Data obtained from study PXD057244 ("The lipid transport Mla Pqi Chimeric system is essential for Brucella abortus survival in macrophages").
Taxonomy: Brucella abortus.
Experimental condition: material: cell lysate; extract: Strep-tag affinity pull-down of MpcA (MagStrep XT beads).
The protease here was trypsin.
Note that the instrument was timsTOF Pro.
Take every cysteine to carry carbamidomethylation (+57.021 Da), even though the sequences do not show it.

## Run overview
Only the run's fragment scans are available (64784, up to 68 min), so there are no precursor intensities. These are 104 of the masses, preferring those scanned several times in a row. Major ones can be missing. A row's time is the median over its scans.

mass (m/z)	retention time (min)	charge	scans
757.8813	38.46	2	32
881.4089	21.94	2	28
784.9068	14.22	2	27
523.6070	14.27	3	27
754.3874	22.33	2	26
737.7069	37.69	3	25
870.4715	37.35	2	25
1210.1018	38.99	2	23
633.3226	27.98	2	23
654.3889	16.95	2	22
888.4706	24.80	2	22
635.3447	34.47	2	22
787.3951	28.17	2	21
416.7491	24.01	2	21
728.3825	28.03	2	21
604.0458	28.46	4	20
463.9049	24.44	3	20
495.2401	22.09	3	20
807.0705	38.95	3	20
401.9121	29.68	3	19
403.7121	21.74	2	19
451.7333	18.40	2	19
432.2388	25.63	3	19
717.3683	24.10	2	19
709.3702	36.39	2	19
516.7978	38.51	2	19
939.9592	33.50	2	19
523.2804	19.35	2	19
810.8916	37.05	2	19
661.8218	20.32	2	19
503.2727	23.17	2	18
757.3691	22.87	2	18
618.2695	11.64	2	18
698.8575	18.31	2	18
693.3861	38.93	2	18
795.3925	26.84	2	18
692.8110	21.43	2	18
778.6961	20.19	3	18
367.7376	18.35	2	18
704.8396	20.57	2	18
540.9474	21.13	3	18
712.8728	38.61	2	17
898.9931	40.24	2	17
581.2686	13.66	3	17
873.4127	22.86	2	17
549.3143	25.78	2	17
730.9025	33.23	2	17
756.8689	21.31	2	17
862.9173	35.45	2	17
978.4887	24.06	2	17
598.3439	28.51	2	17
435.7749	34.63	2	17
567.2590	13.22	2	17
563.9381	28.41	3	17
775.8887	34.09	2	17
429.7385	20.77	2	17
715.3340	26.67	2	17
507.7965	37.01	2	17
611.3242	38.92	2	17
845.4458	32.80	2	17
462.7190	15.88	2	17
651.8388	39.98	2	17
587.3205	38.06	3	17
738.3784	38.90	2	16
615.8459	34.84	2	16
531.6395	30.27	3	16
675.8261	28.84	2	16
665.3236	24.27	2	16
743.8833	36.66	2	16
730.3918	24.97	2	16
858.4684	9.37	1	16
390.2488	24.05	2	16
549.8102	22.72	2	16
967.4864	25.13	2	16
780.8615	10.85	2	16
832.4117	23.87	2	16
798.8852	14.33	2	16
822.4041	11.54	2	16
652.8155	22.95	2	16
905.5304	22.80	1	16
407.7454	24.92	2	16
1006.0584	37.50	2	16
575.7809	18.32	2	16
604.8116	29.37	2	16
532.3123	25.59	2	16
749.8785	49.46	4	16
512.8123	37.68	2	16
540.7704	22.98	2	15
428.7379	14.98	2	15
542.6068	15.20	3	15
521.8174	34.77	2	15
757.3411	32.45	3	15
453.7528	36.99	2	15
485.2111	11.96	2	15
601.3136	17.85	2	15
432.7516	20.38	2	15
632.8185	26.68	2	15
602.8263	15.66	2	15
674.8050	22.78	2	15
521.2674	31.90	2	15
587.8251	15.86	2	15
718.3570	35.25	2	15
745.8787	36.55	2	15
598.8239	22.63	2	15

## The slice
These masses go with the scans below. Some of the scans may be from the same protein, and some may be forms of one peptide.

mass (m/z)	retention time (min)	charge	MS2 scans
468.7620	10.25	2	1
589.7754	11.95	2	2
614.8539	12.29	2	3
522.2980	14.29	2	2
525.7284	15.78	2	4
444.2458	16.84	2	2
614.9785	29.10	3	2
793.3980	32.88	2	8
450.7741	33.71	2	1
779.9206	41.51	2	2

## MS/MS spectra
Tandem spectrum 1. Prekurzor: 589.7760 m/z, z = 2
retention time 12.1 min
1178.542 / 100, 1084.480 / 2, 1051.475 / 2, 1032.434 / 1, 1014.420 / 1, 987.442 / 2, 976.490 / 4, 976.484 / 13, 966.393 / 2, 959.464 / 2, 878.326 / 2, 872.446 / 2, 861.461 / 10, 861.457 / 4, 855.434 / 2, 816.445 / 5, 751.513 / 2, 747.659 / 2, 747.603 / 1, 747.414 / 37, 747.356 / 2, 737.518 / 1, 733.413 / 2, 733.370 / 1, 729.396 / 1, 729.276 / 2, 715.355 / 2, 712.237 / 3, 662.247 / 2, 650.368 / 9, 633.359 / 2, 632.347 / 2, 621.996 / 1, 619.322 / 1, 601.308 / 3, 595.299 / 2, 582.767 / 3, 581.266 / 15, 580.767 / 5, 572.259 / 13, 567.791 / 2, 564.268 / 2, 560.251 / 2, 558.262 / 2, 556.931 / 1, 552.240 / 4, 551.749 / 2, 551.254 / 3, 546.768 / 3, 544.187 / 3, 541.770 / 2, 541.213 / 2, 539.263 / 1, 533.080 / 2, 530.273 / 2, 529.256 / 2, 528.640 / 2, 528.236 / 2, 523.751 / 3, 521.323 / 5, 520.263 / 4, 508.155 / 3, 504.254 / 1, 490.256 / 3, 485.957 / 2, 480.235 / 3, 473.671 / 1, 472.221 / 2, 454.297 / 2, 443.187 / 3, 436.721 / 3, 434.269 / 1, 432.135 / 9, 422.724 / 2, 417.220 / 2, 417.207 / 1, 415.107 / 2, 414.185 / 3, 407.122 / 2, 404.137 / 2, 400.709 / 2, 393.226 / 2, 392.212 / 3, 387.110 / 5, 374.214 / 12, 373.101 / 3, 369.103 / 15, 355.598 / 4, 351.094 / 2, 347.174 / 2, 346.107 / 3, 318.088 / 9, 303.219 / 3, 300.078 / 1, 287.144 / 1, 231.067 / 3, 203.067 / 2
Assigned peaks: 203.067 = b2, 300.078 = b3-H2O, 303.219 = y2, 318.088 = b3, 374.214 = y6++, 415.107 = b4-NH3, 422.724 = y7-NH3++, 432.135 = b4, 480.235 = y8-NH3++, 504.254 = EAFR internal, 521.323 = y4, 580.767 = precursor-H2O++, 581.266 = precursor-NH3++, 601.308 = PEAFR internal, 632.347 = y5-H2O, 650.368 = y5, 712.237 = b7-NH3, 729.276 = b7, 729.396 = y6-H2O, 747.414 = y6, 861.457 = y7, 959.464 = y8-NH3, 976.484 = y8, 1014.420 = b9-H2O, 1032.434 = b9, 1178.542 = precursor
Top hit: SDDNPEAFRK
ID confidence: very high
Protein: Adenylate kinase (adk, Q57CS9)

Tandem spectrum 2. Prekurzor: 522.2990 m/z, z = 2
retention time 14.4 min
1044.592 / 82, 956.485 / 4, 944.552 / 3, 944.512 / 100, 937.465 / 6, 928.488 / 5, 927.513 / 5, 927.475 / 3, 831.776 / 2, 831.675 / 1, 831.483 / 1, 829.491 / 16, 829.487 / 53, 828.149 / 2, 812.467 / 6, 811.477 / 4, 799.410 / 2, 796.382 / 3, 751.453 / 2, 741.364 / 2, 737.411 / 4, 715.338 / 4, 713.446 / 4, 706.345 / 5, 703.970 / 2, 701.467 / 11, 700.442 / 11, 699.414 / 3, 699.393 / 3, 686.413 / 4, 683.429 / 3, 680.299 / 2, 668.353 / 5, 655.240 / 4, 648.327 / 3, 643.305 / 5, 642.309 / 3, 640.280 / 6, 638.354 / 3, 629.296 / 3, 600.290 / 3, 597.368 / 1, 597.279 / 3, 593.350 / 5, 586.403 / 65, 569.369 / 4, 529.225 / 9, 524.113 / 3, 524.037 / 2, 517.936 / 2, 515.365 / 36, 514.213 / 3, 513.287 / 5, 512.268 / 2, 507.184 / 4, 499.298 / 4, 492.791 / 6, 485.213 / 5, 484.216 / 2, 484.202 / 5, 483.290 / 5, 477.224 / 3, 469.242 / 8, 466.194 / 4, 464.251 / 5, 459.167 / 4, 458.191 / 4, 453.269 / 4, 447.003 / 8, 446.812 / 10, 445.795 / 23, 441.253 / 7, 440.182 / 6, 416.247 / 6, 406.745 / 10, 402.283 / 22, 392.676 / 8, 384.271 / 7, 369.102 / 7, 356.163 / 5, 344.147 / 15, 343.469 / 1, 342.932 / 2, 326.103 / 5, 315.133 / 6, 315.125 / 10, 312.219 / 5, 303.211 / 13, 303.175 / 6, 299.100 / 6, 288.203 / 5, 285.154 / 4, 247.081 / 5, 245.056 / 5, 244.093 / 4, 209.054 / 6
Assigned peaks: 244.093 = EN internal, 303.211 = y2, 344.147 = b3, 384.271 = y3-H2O, 402.283 = y3, 440.182 = b4-H2O, 458.191 = b4, 464.251 = y8-NH3++, 513.287 = precursor-H2O++, 515.365 = y4, 529.225 = b5, 569.369 = y5-NH3, 586.403 = y5, 642.309 = b6, 683.429 = y6-NH3, 700.442 = y6, 741.364 = b7, 811.477 = y7-H2O, 812.467 = y7-NH3, 829.491 = y7, 927.475 = y8-NH3, 944.512 = y8
Top hit: VDENALVKR
ID confidence: very high
Protein: Adenylate kinase (adk, Q57CS9)

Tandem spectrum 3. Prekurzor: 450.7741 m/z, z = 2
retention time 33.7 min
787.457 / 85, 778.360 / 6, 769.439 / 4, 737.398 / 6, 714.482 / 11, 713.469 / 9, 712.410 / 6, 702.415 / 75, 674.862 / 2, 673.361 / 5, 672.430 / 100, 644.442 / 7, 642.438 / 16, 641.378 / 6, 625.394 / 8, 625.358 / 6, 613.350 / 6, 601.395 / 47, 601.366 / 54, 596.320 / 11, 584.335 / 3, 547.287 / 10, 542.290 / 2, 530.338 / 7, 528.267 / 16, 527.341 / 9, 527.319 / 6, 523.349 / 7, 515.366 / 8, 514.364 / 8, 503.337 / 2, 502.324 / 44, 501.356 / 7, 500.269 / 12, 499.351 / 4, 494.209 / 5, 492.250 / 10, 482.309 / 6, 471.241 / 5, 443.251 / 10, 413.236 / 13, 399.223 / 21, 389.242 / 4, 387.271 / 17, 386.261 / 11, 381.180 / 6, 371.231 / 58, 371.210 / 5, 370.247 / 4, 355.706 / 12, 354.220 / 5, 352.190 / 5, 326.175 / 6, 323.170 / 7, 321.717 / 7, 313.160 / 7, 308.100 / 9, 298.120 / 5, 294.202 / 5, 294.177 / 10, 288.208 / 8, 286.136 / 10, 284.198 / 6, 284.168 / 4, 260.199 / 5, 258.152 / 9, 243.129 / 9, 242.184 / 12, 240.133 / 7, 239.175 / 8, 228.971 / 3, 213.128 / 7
Assigned peaks: 260.199 = y2, 284.198 = AVI internal, 371.231 = y3-H2O, 389.242 = y3, 399.223 = b4, 502.324 = y4, 601.395 = y5, 672.430 = y6, 769.439 = y7-H2O, 787.457 = y7
Top hit: LDAVIELK
ID confidence: very high
Protein: Adenylate kinase (adk, Q57CS9)

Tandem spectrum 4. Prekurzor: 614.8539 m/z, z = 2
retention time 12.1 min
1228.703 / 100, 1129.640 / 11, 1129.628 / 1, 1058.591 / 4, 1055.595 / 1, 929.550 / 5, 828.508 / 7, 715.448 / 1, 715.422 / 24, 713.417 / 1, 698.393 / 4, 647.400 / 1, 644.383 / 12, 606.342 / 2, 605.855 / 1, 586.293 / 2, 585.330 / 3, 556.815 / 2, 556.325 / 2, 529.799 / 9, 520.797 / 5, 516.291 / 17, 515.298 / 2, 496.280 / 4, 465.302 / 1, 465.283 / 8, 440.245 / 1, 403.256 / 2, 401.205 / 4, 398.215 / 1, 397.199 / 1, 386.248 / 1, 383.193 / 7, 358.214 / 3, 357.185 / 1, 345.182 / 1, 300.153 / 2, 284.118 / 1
Assigned peaks: 300.153 = b3, 358.214 = y7++, 383.193 = b4-H2O, 401.205 = b4, 465.283 = y9++, 496.280 = b5-H2O, 516.291 = y5, 520.797 = y10-H2O++, 529.799 = y10++, 556.815 = y11-NH3++, 585.330 = b6, 605.855 = precursor-H2O++, 606.342 = precursor-NH3++, 644.383 = y6, 698.393 = y7-NH3, 713.417 = b7, 715.422 = y7, 828.508 = y8, 929.550 = y9, 1058.591 = y10, 1129.628 = y11, 1228.703 = precursor
Top hit: VAETIAKGGQVR
ID confidence: very high
Protein: Adenylate kinase (adk, Q57CS9)

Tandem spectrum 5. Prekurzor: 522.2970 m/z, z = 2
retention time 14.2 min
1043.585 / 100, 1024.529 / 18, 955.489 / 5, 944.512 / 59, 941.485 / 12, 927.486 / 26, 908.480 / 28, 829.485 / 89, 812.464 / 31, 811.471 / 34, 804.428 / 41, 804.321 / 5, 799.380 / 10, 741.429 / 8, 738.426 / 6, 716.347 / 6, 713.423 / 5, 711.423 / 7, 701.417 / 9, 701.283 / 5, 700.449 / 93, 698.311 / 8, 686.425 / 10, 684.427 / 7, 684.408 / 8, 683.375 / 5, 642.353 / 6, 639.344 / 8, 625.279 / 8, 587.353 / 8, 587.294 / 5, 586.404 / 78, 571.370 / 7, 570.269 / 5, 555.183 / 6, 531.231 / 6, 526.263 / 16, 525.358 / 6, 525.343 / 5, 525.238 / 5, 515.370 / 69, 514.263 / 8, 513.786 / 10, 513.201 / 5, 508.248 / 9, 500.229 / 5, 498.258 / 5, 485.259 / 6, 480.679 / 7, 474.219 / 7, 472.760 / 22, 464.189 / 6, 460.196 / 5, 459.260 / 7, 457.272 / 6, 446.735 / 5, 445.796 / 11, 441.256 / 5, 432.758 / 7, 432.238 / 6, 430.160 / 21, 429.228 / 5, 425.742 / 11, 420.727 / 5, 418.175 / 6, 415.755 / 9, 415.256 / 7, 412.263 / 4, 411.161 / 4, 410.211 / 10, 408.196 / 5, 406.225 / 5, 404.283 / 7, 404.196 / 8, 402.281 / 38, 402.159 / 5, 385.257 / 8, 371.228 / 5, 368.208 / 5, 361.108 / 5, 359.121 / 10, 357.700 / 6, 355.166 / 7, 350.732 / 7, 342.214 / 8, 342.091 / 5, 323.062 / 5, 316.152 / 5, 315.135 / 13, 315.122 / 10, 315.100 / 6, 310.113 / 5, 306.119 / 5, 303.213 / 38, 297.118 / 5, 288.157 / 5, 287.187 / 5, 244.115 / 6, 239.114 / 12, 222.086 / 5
The same precursor as scan 2 and at about the same time. Shared peaks include that scan's y2, y3, y4, y5, y6, y7 and y8.
Assigned peaks: 303.213 = y2, 316.152 = a3, 342.214 = y6-NH3++, 350.732 = y6++, 359.121 = DEN internal, 385.257 = y3-NH3, 402.281 = y3, 415.256 = y7++, 430.160 = DENA internal, 472.760 = y8++, 513.786 = precursor-NH3++, 515.370 = y4, 586.404 = y5, 625.279 = b6-NH3, 700.449 = y6, 811.471 = y7-H2O, 812.464 = y7-NH3, 829.485 = y7, 927.486 = y8-NH3, 944.512 = y8, 1043.585 = precursor
Top hit: VDENALVKR
ID confidence: very high
Protein: Adenylate kinase (adk, Q57CS9)

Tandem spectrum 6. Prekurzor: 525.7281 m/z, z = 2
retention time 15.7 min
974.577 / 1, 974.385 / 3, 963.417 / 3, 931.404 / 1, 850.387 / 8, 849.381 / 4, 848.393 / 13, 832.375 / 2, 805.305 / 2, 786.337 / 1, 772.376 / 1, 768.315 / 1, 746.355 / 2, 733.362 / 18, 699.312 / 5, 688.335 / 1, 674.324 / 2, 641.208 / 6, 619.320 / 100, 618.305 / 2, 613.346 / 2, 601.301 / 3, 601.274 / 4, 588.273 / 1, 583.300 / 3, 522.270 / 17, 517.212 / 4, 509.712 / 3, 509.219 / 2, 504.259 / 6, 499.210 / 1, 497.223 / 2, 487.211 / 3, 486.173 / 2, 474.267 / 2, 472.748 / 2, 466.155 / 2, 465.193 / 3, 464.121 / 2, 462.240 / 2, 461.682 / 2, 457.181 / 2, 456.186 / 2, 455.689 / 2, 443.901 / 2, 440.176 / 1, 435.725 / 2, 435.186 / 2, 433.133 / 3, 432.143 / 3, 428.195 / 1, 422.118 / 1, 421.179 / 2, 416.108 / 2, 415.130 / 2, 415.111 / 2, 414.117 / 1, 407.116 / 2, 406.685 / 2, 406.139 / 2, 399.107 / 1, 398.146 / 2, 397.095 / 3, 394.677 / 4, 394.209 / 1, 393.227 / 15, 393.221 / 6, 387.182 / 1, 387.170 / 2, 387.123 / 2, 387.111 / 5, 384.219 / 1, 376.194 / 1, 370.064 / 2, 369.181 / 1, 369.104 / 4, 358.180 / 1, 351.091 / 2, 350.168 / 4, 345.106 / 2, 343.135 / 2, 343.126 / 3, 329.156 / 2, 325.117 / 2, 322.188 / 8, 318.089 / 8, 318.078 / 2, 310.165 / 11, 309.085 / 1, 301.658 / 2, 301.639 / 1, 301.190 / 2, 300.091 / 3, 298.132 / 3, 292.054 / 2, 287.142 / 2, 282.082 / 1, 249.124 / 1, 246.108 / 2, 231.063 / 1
Compared with scan 1, the neutral mass is about 128.10 Da lighter. The peaks in common include scan 1's b3 and b4. Shifted by that mass, divided by the ion's charge: that scan's y4 to 393.227 (y3 here), y5 to 522.270 (y4 here), y6 to 619.320 (y5 here), y6++ to 310.165 (y5++ here), y7 to 733.362 (y6 here).
Assigned peaks: 231.063 = DD internal, 310.165 = y5++, 318.089 = b3, 322.188 = y2, 345.106 = DDN internal, 358.180 = y6-H2O++, 376.194 = y3-NH3, 393.227 = y3, 415.111 = b4-NH3, 432.143 = b4, 504.259 = y4-H2O, 517.212 = precursor-NH3++, 522.270 = y4, 601.301 = y5-H2O, 619.320 = y5, 641.208 = b6-NH3, 733.362 = y6, 848.393 = y7, 963.417 = y8
Top hit: SDDNPEAFR
ID confidence: very high
Protein: Adenylate kinase (adk, Q57CS9)

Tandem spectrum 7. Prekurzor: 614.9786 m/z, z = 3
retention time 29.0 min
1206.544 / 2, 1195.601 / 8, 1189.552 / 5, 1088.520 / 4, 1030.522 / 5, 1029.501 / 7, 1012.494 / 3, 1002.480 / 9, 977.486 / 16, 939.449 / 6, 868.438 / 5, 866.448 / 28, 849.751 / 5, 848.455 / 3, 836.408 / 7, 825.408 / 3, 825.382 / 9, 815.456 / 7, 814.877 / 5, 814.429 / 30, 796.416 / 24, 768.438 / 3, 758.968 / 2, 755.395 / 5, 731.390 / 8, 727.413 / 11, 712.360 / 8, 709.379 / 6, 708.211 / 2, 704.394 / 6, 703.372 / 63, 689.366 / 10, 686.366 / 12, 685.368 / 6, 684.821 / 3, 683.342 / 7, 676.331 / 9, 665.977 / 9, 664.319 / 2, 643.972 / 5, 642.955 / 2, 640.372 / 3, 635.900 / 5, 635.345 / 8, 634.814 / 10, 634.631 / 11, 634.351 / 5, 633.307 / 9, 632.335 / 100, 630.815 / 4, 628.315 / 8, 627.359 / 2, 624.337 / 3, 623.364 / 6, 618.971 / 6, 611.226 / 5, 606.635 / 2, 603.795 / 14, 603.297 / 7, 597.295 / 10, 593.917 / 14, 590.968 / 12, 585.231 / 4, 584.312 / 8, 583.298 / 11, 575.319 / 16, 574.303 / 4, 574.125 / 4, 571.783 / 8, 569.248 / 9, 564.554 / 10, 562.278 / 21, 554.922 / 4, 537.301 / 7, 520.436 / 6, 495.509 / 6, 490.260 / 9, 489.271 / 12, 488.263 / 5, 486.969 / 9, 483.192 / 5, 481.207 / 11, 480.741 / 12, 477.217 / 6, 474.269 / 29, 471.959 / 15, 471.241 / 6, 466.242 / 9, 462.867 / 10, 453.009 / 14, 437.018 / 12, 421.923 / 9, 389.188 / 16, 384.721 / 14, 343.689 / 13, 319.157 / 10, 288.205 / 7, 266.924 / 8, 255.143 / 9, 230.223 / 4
Assigned peaks: 255.143 = b5-H2O++, 288.205 = y2, 474.269 = y4, 480.741 = b9-NH3++, 562.278 = b10-NH3++, 575.319 = y5, 597.295 = b11-H2O++, 632.335 = y6, 634.814 = b12++, 640.372 = b6, 676.331 = b13-H2O++, 685.368 = y7-H2O, 703.372 = y7, 709.379 = b7-H2O, 727.413 = b7, 796.416 = b8-H2O, 814.429 = b8, 848.455 = y16-H2O++, 866.448 = y8, 977.486 = b9, 1029.501 = y9
Top hit: EKTAPLSSYYAGTGELR
ID confidence: very high
Protein: Adenylate kinase (adk, Q57CS9)

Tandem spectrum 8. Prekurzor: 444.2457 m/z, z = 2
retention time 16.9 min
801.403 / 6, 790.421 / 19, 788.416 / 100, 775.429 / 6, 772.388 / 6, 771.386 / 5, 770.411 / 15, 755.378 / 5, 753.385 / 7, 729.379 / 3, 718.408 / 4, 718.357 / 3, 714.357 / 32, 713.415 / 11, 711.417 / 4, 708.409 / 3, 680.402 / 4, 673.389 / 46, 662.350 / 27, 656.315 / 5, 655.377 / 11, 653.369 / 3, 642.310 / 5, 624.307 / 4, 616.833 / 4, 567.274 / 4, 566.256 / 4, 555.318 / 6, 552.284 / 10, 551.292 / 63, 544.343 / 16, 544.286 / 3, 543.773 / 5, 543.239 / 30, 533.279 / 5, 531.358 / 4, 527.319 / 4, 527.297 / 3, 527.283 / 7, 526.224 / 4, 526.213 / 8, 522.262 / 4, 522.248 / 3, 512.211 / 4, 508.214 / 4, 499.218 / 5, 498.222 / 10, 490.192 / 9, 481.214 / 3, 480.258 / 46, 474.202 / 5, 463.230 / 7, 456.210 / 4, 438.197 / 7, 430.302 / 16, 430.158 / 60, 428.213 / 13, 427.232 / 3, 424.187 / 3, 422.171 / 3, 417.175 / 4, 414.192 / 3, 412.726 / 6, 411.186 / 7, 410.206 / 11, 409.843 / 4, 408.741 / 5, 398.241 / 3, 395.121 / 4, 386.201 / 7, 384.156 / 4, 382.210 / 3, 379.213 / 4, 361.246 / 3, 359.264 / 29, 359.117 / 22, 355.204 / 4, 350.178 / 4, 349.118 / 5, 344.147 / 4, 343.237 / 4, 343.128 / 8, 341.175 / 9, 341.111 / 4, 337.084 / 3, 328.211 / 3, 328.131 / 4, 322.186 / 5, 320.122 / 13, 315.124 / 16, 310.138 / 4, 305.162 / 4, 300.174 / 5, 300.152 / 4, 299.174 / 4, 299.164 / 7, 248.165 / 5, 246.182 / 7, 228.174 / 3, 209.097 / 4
Compared with scan 5, this peptide measures about 156.10 Da lighter. Shifted by that mass: scan 5's y3 to 246.182 (y2 here), y4 to 359.264 (y3 here), y5 to 430.302 (y4 here), y6 to 544.343 (y5 here), y7 to 673.389 (y6 here).
Assigned peaks: 246.182 = y2, 299.174 = NAL internal, 341.111 = DEN-H2O internal, 344.147 = b3, 359.117 = DEN internal, 359.264 = y3, 386.201 = y7-NH3++, 398.241 = NALV internal, 428.213 = ENAL internal, 430.158 = DENA internal, 430.302 = y4, 527.319 = y5-NH3, 544.343 = y5, 624.307 = b6-H2O, 642.310 = b6, 655.377 = y6-H2O, 673.389 = y6, 770.411 = y7-H2O, 771.386 = y7-NH3, 788.416 = y7
Top hit: VDENALVK
ID confidence: very high
Protein: Adenylate kinase (adk, Q57CS9)

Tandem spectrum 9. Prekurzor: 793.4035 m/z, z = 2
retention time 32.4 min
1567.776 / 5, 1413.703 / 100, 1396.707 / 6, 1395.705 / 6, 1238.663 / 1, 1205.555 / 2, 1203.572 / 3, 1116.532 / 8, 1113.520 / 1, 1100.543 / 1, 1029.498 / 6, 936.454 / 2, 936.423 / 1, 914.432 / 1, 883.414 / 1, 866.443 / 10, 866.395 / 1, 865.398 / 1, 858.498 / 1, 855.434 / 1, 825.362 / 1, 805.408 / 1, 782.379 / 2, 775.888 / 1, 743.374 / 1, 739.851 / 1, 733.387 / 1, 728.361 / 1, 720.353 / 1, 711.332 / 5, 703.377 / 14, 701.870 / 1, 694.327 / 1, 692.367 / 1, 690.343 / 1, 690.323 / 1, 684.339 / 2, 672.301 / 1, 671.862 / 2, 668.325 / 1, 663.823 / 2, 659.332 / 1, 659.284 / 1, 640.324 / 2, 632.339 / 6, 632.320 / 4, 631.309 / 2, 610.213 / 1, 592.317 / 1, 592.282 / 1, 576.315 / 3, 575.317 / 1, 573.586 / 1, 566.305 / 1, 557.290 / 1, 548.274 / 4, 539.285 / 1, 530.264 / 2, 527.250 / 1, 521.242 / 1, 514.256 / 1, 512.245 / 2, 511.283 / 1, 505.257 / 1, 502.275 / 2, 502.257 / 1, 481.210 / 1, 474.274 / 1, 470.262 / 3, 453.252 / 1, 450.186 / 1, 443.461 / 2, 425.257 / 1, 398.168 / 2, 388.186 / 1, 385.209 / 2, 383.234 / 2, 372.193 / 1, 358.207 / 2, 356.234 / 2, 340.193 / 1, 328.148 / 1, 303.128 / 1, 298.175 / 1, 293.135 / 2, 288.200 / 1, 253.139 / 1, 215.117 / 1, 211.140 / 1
Relative to scan 7, the neutral mass is about 257.12 Da lighter. Shared peaks include that scan's y2, y4, y5, y6, y7, y8 and y9. Shifted by that mass: that scan's b9 to 720.353 (b7 here).
Assigned peaks: 288.200 = y2, 298.175 = PLS internal, 383.234 = b4, 385.209 = PLSS internal, 470.262 = b5, 474.274 = y4, 539.285 = b6-H2O, 548.274 = PLSSY internal, 557.290 = b6, 575.317 = y5, 632.339 = y6, 692.367 = a7, 703.377 = y7, 711.332 = PLSSYY internal, 720.353 = b7, 865.398 = b8-H2O, 866.395 = b8-H2O isotope, 866.443 = y8, 883.414 = b8, 936.454 = b9-H2O, 1029.498 = y9, 1116.532 = y10, 1203.572 = y11, 1395.705 = y13-H2O, 1396.707 = y13-H2O isotope, 1413.703 = y13
Top hit: TAPLSSYYAGTGELR
ID confidence: high
Protein: Adenylate kinase (adk, Q57CS9)

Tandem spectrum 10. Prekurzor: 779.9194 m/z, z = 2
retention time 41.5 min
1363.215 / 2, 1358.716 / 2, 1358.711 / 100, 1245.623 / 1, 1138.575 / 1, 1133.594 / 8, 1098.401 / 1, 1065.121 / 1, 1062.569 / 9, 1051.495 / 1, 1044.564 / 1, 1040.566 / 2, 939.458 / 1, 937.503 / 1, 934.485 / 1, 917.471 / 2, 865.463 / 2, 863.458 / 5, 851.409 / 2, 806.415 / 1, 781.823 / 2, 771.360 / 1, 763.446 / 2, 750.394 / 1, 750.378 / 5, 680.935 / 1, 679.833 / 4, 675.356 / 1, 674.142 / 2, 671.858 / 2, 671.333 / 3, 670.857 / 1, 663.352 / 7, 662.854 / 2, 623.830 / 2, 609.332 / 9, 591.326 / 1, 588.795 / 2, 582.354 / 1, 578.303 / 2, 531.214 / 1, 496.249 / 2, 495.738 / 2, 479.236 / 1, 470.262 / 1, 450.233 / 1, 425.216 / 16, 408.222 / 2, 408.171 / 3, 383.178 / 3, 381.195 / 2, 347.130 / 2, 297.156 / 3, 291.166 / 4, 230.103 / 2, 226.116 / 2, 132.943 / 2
Assigned peaks: 226.116 = PQ internal, 291.166 = y3, 297.156 = PQA internal, 408.222 = b4-H2O, 425.216 = PQAQ internal, 496.249 = PQAQA internal, 609.332 = PQAQAL internal, 663.352 = y6, 670.857 = y13-H2O++, 671.333 = y13-NH3++, 750.378 = y7, 863.458 = y8, 917.471 = y9-NH3, 934.485 = y9, 1044.564 = y10-H2O, 1062.569 = y10, 1133.594 = y11, 1138.575 = b11-NH3, 1358.711 = y13
Top hit: TVPQAQALSQMLSGK
ID confidence: very high
Protein: Adenylate kinase (adk, Q57CS9)

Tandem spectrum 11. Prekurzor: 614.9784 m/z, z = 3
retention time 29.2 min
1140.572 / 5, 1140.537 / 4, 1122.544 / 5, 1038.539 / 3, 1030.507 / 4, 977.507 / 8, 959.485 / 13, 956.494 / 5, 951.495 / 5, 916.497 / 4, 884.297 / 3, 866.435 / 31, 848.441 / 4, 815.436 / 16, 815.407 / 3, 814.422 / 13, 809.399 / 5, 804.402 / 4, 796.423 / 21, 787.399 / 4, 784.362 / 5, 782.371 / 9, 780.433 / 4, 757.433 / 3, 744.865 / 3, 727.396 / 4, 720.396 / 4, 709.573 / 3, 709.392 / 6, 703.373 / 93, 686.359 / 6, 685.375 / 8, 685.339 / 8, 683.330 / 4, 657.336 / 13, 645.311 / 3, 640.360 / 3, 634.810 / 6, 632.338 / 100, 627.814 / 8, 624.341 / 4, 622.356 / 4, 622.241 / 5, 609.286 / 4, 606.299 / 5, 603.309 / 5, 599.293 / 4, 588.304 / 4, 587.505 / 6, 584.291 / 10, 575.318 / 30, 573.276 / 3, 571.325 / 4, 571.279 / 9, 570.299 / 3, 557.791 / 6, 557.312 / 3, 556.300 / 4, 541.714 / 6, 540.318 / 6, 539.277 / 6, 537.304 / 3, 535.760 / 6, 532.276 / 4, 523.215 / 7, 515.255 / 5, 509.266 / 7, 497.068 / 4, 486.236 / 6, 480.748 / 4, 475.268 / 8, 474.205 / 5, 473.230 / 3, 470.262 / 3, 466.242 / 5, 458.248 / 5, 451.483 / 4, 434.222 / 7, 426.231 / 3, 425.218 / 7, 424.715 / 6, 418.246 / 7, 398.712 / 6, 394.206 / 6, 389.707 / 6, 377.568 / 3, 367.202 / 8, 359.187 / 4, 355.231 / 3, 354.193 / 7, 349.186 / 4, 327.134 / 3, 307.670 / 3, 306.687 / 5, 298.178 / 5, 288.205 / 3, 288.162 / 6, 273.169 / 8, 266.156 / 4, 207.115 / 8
Same precursor as scan 7 and at about the same time. The peaks in common include that scan's b8, b9, b12++, y2, y5, y6, y7 and y8.
Assigned peaks: 288.162 = y5++, 288.205 = y2, 298.178 = PLS internal, 307.670 = y6-H2O++, 327.134 = YY internal, 359.187 = b3, 398.712 = b8-H2O++, 424.715 = y8-H2O++, 509.266 = b5-H2O, 515.255 = y9++, 557.312 = y5-H2O, 575.318 = y5, 606.299 = b11++, 622.356 = b6-H2O, 632.338 = y6, 634.810 = b12++, 640.360 = b6, 685.339 = b13++, 685.375 = y7-H2O, 686.359 = y7-NH3, 703.373 = y7, 709.392 = b7-H2O, 727.396 = b7, 796.423 = b8-H2O, 814.422 = b8, 848.441 = y8-H2O, 866.435 = y8, 959.485 = b9-H2O, 977.507 = b9, 1122.544 = b10-H2O, 1140.572 = b10
Top hit: EKTAPLSSYYAGTGELR
ID confidence: very high
Protein: Adenylate kinase (adk, Q57CS9)

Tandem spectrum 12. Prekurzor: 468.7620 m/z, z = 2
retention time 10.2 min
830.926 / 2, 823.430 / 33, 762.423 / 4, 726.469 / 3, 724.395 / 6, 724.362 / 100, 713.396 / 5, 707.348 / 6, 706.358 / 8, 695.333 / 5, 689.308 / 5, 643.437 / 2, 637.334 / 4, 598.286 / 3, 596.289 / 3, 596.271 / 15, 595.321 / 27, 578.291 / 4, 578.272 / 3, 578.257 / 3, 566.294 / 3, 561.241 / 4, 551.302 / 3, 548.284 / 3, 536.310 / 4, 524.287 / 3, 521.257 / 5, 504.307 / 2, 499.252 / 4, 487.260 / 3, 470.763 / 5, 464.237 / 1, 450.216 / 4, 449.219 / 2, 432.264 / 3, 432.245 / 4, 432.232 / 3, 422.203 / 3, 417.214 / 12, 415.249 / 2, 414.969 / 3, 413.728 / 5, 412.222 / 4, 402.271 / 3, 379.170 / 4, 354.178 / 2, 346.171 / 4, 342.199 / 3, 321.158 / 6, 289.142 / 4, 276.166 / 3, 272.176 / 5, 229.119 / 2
Assigned peaks: 229.119 = VE internal, 342.199 = b3, 354.178 = y5-NH3++, 412.222 = y6++, 432.264 = y3, 487.260 = b4-H2O, 548.284 = VEYR internal, 578.257 = EYRE internal, 578.291 = y4-NH3, 595.321 = y4, 706.358 = y5-H2O, 707.348 = y5-NH3, 724.362 = y5, 823.430 = y6
Top hit: LVEYREK
ID confidence: high
Protein: Adenylate kinase (adk, Q57CS9)

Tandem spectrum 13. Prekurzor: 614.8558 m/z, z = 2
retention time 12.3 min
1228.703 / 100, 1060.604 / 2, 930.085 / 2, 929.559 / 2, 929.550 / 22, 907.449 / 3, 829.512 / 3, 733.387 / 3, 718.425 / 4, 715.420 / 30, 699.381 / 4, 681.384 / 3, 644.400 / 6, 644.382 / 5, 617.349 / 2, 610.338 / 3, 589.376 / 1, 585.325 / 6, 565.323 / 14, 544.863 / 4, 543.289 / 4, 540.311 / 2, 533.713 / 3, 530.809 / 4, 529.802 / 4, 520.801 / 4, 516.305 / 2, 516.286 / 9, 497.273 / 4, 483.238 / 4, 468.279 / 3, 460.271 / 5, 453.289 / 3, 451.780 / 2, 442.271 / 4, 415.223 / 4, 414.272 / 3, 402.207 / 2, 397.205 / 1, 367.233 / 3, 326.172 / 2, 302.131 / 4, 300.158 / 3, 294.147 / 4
The same precursor as scan 4 and at about the same time. Recurring here: that scan's b3, b6, y5, y6, y7, y9 and y10++.
Assigned peaks: 300.158 = b3, 414.272 = TIAK internal, 516.286 = y5, 520.801 = y10-H2O++, 529.802 = y10++, 565.323 = y11++, 585.325 = b6, 644.382 = y6, 715.420 = y7, 929.550 = y9, 1228.703 = precursor
Top hit: VAETIAKGGQVR
ID confidence: very high
Protein: Adenylate kinase (adk, Q57CS9)

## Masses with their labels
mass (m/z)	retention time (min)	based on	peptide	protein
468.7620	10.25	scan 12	LVEYREK	adk
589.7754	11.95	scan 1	SDDNPEAFRK	adk
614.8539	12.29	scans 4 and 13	VAETIAKGGQVR	adk
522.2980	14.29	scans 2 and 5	VDENALVKR	adk
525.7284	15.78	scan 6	SDDNPEAFR	adk
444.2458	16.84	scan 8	VDENALVK	adk
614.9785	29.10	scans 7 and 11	EKTAPLSSYYAGTGELR	adk
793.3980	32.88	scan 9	TAPLSSYYAGTGELR	adk
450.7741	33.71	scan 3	LDAVIELK	adk
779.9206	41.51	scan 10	TVPQAQALSQMLSGK	adk

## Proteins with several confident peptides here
- Scans 1, 2, 3, 4, 5, 6, 7, 8, 9, 10, 11, 12 and 13: 10 peptides of Adenylate kinase (adk, Q57CS9). These scans cover residues 89-103, 107-123, 128-149 and 151-172 of its 194 residues.